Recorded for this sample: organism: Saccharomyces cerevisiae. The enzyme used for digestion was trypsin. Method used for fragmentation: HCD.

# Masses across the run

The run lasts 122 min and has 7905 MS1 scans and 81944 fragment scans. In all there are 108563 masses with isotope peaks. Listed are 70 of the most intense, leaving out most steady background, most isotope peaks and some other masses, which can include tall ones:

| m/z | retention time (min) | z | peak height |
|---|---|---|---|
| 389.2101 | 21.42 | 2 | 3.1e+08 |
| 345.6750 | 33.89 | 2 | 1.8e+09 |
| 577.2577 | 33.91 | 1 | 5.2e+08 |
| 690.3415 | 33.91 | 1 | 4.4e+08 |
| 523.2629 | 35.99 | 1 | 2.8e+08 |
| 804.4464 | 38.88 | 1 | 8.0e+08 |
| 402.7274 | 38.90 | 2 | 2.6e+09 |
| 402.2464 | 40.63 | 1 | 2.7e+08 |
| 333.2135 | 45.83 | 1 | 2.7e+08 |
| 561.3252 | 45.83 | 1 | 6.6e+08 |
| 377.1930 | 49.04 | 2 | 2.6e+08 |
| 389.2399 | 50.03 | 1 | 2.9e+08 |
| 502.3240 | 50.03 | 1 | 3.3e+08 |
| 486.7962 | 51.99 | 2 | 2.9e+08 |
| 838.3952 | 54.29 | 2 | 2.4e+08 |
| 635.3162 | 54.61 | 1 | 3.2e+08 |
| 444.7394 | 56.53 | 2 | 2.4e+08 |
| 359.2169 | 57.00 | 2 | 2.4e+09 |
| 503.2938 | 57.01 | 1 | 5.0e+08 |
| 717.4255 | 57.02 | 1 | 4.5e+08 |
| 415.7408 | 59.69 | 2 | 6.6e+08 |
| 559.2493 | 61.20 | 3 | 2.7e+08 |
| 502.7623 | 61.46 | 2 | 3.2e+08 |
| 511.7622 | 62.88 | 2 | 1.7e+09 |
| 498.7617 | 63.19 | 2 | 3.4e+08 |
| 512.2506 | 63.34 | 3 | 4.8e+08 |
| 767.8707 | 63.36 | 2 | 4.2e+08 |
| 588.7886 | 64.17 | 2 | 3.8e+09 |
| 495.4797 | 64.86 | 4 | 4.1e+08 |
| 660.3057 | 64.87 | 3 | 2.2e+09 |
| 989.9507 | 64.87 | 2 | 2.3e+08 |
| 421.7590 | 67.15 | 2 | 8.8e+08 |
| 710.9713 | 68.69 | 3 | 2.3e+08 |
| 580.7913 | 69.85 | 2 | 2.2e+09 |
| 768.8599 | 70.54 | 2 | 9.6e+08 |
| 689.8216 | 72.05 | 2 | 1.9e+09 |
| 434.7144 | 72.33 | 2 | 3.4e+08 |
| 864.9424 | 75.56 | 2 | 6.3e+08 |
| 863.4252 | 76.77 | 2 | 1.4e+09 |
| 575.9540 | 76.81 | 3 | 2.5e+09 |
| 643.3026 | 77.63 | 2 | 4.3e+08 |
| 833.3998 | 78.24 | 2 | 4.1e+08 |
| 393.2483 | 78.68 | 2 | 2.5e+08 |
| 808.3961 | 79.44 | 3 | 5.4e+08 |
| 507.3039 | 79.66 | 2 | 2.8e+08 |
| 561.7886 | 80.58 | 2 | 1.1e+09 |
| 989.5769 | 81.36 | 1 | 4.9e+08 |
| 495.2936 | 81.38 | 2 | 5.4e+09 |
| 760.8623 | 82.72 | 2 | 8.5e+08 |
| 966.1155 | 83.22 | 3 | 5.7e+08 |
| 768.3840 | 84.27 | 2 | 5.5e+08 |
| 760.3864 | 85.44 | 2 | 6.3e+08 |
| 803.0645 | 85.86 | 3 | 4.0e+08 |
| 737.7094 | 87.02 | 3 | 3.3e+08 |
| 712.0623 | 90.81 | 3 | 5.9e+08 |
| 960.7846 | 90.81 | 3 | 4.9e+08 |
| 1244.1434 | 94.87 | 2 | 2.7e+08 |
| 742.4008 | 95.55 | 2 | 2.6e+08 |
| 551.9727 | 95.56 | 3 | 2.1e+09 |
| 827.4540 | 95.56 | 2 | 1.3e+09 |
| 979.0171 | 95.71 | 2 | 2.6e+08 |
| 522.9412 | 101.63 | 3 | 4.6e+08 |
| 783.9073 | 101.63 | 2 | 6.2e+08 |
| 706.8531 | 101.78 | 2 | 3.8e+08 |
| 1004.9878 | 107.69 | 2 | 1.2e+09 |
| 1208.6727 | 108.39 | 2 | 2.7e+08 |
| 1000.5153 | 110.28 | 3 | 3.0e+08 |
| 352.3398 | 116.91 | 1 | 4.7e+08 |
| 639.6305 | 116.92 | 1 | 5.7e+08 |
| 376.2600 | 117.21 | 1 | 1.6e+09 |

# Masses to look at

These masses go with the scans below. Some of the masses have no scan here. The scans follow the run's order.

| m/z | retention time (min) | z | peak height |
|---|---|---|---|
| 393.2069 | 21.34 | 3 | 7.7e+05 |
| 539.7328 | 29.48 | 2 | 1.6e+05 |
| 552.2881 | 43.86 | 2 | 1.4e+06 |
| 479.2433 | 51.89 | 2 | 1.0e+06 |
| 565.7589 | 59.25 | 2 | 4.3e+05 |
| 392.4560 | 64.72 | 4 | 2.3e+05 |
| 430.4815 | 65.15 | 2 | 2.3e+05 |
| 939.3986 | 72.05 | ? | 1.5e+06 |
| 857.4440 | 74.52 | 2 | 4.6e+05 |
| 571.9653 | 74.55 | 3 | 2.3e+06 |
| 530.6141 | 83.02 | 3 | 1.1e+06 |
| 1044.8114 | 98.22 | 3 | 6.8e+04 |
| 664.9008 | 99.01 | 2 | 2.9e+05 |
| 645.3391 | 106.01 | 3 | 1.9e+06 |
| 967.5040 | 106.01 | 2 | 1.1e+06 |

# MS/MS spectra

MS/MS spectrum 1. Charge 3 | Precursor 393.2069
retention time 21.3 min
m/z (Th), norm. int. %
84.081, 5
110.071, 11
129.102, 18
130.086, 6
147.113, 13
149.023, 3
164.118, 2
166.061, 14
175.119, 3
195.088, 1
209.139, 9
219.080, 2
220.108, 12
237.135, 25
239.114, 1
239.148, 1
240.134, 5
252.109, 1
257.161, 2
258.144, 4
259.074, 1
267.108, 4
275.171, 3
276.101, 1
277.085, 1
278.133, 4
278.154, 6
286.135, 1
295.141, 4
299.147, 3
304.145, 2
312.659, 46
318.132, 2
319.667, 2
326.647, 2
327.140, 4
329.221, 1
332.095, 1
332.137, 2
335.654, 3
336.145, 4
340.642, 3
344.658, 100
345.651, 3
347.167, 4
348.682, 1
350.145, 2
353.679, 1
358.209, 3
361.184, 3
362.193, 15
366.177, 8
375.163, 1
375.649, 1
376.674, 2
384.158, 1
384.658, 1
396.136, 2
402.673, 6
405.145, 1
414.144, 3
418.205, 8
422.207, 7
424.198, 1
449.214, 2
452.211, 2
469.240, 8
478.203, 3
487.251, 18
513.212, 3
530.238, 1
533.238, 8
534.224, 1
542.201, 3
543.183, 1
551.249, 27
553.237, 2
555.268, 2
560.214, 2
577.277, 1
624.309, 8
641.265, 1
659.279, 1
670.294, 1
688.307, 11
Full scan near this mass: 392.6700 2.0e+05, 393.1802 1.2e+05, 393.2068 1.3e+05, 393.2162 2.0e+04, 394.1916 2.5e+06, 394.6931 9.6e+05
Fragment ions:
147.11: y1 +K
195.09: b2 +HG
424.20: b4 +QT
553.24: b5 +E
345.65: b6++ +H
402.67: b7++ +N
452.21: b8++ +V
129.10: y1-H2O
130.09: y1-NH3
84.08: imm(K-NH3)
110.07: imm(H)
Best match: HGQTEHNVKK
Estimated confidence: very likely, 90%

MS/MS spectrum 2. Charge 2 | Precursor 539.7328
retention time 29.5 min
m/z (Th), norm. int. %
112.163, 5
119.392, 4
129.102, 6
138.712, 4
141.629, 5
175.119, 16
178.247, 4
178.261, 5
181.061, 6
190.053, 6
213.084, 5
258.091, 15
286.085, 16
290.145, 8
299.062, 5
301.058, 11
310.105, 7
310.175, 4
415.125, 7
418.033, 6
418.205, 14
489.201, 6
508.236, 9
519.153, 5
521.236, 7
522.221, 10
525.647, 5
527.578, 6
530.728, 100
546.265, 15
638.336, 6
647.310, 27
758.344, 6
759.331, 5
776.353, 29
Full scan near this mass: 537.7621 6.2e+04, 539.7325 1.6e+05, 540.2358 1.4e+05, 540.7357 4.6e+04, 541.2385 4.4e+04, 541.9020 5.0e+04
Fragment ions:
175.12: y1 +R
290.15: y2 +D
418.21: y3 +Q
546.27: y4 +Q
647.31: y5 +T
776.35: y6 +E
758.34: y6-H2O
759.33: y6-NH3
286.09: b2-NH3
415.13: b3-NH3
530.73: prec-H2O++
Best match: QC[+71.0371]ETQQDR
Estimated confidence: very likely, 90%

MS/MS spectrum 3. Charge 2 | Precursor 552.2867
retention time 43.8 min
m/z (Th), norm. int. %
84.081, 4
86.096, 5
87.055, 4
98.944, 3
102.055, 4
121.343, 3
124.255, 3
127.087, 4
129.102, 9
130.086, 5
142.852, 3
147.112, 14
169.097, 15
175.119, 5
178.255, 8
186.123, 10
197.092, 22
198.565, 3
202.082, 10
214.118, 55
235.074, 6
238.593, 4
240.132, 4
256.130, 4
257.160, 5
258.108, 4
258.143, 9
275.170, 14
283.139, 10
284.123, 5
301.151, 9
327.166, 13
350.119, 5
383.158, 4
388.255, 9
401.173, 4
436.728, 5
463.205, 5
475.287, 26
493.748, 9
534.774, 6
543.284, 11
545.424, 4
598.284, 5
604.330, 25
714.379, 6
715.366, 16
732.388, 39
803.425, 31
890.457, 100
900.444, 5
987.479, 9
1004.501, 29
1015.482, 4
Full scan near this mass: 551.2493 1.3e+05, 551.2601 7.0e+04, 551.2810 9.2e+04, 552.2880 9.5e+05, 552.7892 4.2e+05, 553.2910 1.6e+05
Fragment ions:
147.11: y1 +K
275.17: y2 +Q
388.26: y3 +I
475.29: y4 +S
604.33: y5 +E
732.39: y6 +Q
803.43: y7 +A
890.46: y8 +S
1004.50: y9 +N
214.12: b2 +VN
301.15: b3 +S
129.10: y1-H2O
130.09: y1-NH3
257.16: y2-H2O
258.14: y2-NH3
714.38: y6-H2O
715.37: y6-NH3
436.73: y8-H2O++
987.48: y9-NH3
493.75: y9-H2O++
197.09: b2-NH3
283.14: b3-H2O
284.12: b3-NH3
186.12: a2
543.28: prec-H2O++
202.08: internal-NS
258.11: internal-QE
84.08: imm(K-NH3)
86.10: imm(L/I)
87.06: imm(N)
102.06: imm(E)
Best match: VNSAQESIQK
Estimated confidence: near certain, 99%

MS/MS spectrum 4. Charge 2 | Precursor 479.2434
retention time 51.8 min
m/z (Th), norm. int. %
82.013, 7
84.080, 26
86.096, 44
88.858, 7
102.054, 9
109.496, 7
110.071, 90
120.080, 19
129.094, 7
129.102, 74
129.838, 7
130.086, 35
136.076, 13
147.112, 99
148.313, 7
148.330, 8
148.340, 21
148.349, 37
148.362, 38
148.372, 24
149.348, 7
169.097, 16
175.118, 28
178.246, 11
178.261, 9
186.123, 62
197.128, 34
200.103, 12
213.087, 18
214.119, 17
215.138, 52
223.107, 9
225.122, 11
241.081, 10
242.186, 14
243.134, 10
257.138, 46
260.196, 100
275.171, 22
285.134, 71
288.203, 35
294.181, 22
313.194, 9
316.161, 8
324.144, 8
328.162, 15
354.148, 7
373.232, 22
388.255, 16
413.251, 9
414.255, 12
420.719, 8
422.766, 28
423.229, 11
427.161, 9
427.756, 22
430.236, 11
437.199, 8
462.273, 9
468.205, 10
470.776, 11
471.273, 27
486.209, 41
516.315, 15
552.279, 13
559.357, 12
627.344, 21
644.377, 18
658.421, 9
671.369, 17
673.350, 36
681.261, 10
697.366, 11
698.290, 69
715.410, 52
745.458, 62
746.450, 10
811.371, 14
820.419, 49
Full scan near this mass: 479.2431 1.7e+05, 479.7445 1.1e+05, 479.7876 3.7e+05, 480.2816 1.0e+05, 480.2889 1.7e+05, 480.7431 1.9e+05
Fragment ions:
147.11: y1 +K
260.20: y2 +L
673.35: y6
820.42: y7 +F
285.13: b2 +HF
486.21: b4 +SN
698.29: b6 +PD
811.37: b7 +L
129.10: y1-H2O
130.09: y1-NH3
242.19: y2-H2O
681.26: b6-NH3
257.14: a2
84.08: imm(K-NH3)
86.10: imm(L/I)
110.07: imm(H)
120.08: imm(F)
Best match: HFSNPDLK
Estimated confidence: near certain, 98%

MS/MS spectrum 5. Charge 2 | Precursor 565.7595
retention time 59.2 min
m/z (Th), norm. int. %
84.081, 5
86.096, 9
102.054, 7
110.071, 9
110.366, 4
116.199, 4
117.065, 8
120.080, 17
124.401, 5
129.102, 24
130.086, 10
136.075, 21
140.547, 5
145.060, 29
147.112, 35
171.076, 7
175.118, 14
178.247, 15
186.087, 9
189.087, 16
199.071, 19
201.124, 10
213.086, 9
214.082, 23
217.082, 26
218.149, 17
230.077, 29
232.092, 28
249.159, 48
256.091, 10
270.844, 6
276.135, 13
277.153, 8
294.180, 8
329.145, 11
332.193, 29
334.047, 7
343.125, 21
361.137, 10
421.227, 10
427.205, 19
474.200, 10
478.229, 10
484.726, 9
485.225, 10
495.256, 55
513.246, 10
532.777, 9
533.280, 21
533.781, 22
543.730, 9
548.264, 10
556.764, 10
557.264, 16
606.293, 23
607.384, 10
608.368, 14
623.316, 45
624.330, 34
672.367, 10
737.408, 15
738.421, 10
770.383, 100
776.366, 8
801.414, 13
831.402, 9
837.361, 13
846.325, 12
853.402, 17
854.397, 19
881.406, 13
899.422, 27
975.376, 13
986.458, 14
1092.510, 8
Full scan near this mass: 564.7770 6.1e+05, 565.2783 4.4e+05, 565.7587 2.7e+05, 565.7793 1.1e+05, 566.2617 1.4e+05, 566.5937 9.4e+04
Fragment ions:
147.11: y1 +K
218.15: y2 +A
332.19: y3 +N
495.26: y4 +Y
623.32: y5 +Q
770.38: y6 +F
899.42: y7 +E
986.46: y8 +S
145.06: b2 +SG
232.09: b3 +S
361.14: b4 +E
129.10: y1-H2O
130.09: y1-NH3
201.12: y2-NH3
478.23: y4-NH3
606.29: y5-NH3
881.41: y7-H2O
484.73: y8-H2O++
485.23: y8-NH3++
214.08: b3-H2O
343.13: b4-H2O
117.07: a2
186.09: internal-NA
189.09: internal-SE-CO
199.07: internal-SE-H2O
217.08: internal-SE
276.14: internal-FQ
84.08: imm(K-NH3)
102.05: imm(E)
120.08: imm(F)
136.08: imm(Y)
Best match: SGSEFQYNAK
Estimated confidence: near certain, 99%

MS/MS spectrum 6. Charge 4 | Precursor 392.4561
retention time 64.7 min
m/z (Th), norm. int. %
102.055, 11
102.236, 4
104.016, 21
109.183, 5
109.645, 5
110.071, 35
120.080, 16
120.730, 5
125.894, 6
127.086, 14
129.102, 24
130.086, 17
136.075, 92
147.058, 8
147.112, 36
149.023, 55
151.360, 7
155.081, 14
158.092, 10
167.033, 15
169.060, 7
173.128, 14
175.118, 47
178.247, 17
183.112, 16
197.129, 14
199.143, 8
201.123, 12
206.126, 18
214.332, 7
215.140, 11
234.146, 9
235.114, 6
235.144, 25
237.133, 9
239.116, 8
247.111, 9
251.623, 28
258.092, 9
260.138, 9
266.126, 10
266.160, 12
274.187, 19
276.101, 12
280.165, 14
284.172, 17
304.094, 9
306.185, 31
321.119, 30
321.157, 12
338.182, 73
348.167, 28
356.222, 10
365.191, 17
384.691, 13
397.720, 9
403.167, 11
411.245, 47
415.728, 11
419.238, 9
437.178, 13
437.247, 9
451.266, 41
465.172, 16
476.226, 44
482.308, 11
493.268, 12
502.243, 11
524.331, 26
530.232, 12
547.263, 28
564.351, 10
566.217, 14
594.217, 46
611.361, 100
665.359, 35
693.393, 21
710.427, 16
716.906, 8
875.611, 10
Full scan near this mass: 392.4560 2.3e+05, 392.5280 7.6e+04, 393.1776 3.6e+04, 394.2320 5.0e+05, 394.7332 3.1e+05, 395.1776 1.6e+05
Fragment ions:
175.12: y1 +R
274.19: y2 +V
411.25: y3 +H
206.13: y3++
524.33: y4 +L
611.36: y5 +S
306.19: y5++
710.43: y6 +V
437.25: y7++ +Y
158.09: y1-NH3
348.17: b3-H2O
476.23: b4-H2O
547.26: b5-H2O
102.06: a1
201.12: a2
338.18: a3
237.13: internal-VH
266.13: internal-HQ
365.19: internal-VHQ
110.07: imm(H)
136.08: imm(Y)
Best match: EVHQAEYVSLHVR
Estimated confidence: near certain, 99%

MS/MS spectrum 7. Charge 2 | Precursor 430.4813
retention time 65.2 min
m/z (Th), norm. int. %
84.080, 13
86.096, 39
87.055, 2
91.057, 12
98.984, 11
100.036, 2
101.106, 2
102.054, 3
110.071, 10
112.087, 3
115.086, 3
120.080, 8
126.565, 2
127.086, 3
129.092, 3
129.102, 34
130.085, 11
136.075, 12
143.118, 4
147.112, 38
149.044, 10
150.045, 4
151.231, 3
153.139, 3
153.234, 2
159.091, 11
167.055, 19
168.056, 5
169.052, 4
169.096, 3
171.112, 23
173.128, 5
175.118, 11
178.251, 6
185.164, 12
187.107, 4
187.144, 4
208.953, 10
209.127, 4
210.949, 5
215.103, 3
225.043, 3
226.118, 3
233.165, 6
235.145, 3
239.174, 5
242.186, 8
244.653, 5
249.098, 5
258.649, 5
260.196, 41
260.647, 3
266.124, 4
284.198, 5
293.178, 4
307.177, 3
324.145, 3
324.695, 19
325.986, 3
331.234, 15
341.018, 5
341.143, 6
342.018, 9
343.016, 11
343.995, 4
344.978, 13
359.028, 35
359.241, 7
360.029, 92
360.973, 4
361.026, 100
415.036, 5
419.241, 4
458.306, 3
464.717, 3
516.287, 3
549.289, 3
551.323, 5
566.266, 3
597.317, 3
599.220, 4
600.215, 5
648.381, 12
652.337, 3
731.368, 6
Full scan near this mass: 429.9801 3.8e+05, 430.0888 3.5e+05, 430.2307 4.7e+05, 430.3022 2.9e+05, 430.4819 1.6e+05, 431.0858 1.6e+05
Fragment ions: none
Best match: unknown

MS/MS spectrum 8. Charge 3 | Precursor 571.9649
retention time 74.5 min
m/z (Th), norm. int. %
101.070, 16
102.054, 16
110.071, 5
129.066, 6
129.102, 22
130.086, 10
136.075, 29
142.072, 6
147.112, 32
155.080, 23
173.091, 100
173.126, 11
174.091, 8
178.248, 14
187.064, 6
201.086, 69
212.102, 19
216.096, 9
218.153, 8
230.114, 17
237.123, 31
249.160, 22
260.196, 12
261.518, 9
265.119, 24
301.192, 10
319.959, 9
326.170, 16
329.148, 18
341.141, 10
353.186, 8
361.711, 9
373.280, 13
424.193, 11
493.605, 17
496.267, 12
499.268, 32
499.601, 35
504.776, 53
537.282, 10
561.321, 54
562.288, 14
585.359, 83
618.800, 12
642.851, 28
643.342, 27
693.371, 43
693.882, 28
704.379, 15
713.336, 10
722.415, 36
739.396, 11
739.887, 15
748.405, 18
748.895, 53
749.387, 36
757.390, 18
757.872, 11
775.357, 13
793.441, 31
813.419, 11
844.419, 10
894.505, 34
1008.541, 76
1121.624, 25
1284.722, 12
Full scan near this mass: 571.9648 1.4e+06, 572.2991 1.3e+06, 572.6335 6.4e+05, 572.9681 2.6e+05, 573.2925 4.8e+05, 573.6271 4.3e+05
Fragment ions:
147.11: y1 +K
260.20: y2 +L
373.28: y3 +L
585.36: y5 +PD
722.42: y6 +H
361.71: y6++
793.44: y7 +A
894.51: y8 +T
1008.54: y9 +N
504.78: y9++
1121.62: y10 +I
561.32: y10++
642.85: y11++ +Y
693.37: y12++ +T
757.39: y13++ +Q
201.09: b2 +AE
329.15: b3 +Q
129.10: y1-H2O
130.09: y1-NH3
496.27: y9-NH3++
748.41: y13-H2O++
748.90: y13-NH3++
813.42: y14-NH3++
173.09: a2
212.10: internal-QT-H2O
216.10: internal-NT
230.11: internal-QT
237.12: internal-TY-CO
265.12: internal-TY
326.17: internal-PDL
424.19: internal-NTAH
101.07: imm(Q)
102.05: imm(E)
110.07: imm(H)
136.08: imm(Y)
Best match: AEQTYINTAHPDLLK
Estimated confidence: near certain, 99%

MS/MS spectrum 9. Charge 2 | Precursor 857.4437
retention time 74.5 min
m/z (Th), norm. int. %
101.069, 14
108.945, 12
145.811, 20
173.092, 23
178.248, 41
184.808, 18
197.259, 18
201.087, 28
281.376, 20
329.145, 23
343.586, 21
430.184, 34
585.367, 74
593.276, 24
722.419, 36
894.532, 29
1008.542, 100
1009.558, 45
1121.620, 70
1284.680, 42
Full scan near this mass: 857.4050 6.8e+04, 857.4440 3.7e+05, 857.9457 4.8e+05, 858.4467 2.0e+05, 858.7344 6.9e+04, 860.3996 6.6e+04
The same neutral mass as scan 8, at another charge and at about the same time. Recurring here: that scan's b2, b3, y5, y6, y9 and y10.
Fragment ions:
585.37: y5
722.42: y6 +H
1008.54: y9 +NTA
1121.62: y10 +I
1284.68: y11 +Y
201.09: b2 +AE
329.15: b3 +Q
173.09: a2
101.07: imm(Q)
Best match: AEQTYINTAHPDLLK
Estimated confidence: near certain, 99%

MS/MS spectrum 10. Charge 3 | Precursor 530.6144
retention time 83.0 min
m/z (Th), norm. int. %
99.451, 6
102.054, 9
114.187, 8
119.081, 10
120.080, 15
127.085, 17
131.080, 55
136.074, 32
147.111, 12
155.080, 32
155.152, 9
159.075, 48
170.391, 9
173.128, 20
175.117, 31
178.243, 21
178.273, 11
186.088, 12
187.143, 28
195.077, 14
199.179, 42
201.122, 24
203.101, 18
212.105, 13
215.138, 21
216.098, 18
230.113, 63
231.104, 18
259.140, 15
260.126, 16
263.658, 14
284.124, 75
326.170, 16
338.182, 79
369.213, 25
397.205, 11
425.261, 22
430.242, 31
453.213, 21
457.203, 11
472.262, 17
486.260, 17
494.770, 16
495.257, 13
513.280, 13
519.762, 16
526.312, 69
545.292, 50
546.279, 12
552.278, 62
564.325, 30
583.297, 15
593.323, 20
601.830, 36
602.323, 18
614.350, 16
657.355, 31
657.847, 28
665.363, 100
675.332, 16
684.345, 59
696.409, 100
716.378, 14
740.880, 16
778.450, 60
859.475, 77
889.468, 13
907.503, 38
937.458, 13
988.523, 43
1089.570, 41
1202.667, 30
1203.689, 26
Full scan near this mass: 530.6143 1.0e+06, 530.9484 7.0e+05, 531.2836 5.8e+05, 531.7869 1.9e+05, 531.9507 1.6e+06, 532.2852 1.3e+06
Fragment ions:
175.12: y1 +R
425.26: y3 +HL
526.31: y4 +T
263.66: y4++
696.41: y6 +GL
859.48: y7 +Y
430.24: y7++
988.52: y8 +E
494.77: y8++
1089.57: y9 +T
545.29: y9++
1202.67: y10 +L
601.83: y10++
716.38: y12++ +TQ
159.08: b2 +SA
260.13: b3 +T
602.32: b6 +QLT
486.26: y8-NH3++
593.32: y10-NH3++
657.36: y11-NH3++
131.08: a2
102.05: imm(E)
136.07: imm(Y)
Best match: SATQLTEYGLTHLR
Estimated confidence: near certain, 99%

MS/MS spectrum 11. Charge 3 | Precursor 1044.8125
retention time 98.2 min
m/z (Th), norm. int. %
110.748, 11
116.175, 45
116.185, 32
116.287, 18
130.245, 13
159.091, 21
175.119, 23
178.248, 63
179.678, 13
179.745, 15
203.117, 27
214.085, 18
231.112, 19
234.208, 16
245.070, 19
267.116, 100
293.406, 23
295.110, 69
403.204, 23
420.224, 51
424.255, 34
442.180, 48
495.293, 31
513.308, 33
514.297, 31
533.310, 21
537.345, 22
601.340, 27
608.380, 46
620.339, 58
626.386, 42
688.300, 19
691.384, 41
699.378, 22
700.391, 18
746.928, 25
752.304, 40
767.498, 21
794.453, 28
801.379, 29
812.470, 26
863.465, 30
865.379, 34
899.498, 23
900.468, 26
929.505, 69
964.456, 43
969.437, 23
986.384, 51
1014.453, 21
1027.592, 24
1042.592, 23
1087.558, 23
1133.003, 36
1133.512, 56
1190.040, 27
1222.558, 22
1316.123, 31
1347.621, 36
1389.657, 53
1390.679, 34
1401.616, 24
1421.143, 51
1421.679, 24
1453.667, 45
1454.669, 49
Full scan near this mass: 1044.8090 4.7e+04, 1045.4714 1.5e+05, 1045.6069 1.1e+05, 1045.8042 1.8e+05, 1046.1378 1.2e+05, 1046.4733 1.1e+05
Fragment ions:
175.12: y1 +R
403.20: y3 +NN
752.30: y6 +SM(+15.99)D
865.38: y7 +L
964.46: y8 +V
1453.67: y13
1133.00: y20++
1133.51: b20++
1190.04: b21++ +L
688.30: y6-CH4SO
801.38: y7-CH4SO
1389.66: y13-CH4SO
1454.67: y13 iso1
Best match: TLYDMELSQMQSHISDTSVVLSM(+15.99)DNNR as its M+2 isotope
Estimated confidence: very likely, 90%

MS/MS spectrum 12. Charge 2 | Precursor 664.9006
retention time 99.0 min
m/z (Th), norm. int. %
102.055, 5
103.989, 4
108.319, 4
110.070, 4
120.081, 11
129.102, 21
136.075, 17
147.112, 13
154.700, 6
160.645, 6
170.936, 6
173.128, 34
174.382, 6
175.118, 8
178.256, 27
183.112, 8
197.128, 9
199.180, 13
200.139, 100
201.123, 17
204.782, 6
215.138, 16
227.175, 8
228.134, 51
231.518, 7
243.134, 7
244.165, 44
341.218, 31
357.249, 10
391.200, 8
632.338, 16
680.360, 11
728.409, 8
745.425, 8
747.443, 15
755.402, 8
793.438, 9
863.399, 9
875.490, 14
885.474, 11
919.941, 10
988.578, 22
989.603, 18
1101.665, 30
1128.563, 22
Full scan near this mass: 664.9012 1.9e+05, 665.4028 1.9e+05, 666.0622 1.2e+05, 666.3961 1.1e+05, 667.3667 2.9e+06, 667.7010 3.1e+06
Fragment ions:
147.11: y1 +K
244.17: y2 +P
357.25: y3 +I
747.44: y6 +YNI
875.49: y7 +Q
988.58: y8 +L
1101.67: y9 +L
228.13: b2 +NI
341.22: b3 +L
745.43: b6 +LQY
129.10: y1-H2O
200.14: a2
199.18: internal-IL-CO
227.18: internal-IL
136.08: imm(Y)
Best match: NILLQYNIIPK
Estimated confidence: near certain, 99%

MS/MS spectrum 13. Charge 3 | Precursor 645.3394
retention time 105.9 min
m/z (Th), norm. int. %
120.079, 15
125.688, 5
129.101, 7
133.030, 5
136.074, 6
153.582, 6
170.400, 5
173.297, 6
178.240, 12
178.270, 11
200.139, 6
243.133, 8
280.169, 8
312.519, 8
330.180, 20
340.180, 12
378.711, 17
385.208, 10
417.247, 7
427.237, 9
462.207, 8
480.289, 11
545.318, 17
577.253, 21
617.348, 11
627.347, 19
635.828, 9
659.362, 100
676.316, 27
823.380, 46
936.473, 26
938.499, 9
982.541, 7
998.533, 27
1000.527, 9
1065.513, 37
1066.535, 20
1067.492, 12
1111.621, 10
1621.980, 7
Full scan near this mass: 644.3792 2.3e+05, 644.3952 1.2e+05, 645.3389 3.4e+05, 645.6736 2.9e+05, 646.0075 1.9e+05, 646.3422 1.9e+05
Fragment ions:
577.25: y5
676.32: y6 +V
823.38: y7 +F
936.47: y8 +I
1065.51: y9 +E
545.32: b4
659.36: b5 +N
330.18: b5++
378.71: b6++ +P
998.53: b8 +LE
1111.62: b9 +I
129.10: y1-H2O
200.14: y2-H2O
243.13: internal-LE
120.08: imm(F)
Best match: RFLQNPLEIFVDDEAK
Estimated confidence: near certain, 99%

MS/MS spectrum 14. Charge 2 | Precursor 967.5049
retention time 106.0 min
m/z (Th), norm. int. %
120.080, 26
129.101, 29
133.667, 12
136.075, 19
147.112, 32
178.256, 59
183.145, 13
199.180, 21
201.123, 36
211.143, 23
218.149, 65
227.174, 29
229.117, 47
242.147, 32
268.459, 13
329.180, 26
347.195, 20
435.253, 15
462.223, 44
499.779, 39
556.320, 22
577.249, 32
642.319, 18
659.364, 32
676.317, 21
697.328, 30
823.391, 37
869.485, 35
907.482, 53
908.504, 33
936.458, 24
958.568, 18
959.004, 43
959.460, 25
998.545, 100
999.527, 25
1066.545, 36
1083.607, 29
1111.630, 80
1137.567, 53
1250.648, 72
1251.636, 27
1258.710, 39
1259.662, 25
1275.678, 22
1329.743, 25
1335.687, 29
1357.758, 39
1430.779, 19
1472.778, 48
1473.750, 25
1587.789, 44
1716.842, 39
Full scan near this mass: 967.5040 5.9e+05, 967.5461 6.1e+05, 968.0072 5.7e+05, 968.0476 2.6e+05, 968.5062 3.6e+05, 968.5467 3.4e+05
The same neutral mass as scan 13, at another charge and at about the same time. Shared peaks include scan 13's b5, b8, b9, y5, y6, y7 and y8.
Fragment ions:
147.11: y1 +K
218.15: y2 +A
347.20: y3 +E
462.22: y4 +D
577.25: y5 +D
676.32: y6 +V
823.39: y7 +F
936.46: y8 +I
659.36: b5
869.49: b7 +PL
998.55: b8 +E
499.78: b8++
1111.63: b9 +I
556.32: b9++
1258.71: b10 +F
1357.76: b11 +V
1472.78: b12 +D
1587.79: b13 +D
1716.84: b14 +E
129.10: y1-H2O
201.12: y2-NH3
329.18: y3-H2O
959.00: prec-NH3++
211.14: internal-PL
120.08: imm(F)
Best match: RFLQNPLEIFVDDEAK
Estimated confidence: near certain, 99%

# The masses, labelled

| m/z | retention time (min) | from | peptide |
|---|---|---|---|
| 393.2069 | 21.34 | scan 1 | HGQTEHNVKK |
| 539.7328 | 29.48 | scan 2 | QC[+71.0371]ETQQDR |
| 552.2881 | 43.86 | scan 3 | VNSAQESIQK |
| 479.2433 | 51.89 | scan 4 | HFSNPDLK |
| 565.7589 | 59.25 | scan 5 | SGSEFQYNAK |
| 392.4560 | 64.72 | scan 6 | EVHQAEYVSLHVR |
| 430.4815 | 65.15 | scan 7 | unassigned |
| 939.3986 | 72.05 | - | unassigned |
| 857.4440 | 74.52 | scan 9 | AEQTYINTAHPDLLK |
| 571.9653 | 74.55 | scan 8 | AEQTYINTAHPDLLK |
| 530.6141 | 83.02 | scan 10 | SATQLTEYGLTHLR |
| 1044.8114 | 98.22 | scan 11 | TLYDMELSQMQSHISDTSVVLSM(+15.99)DNNR as its M+2 isotope |
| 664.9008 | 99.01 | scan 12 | NILLQYNIIPK |
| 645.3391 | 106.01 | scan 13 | RFLQNPLEIFVDDEAK |
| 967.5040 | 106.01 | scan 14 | RFLQNPLEIFVDDEAK |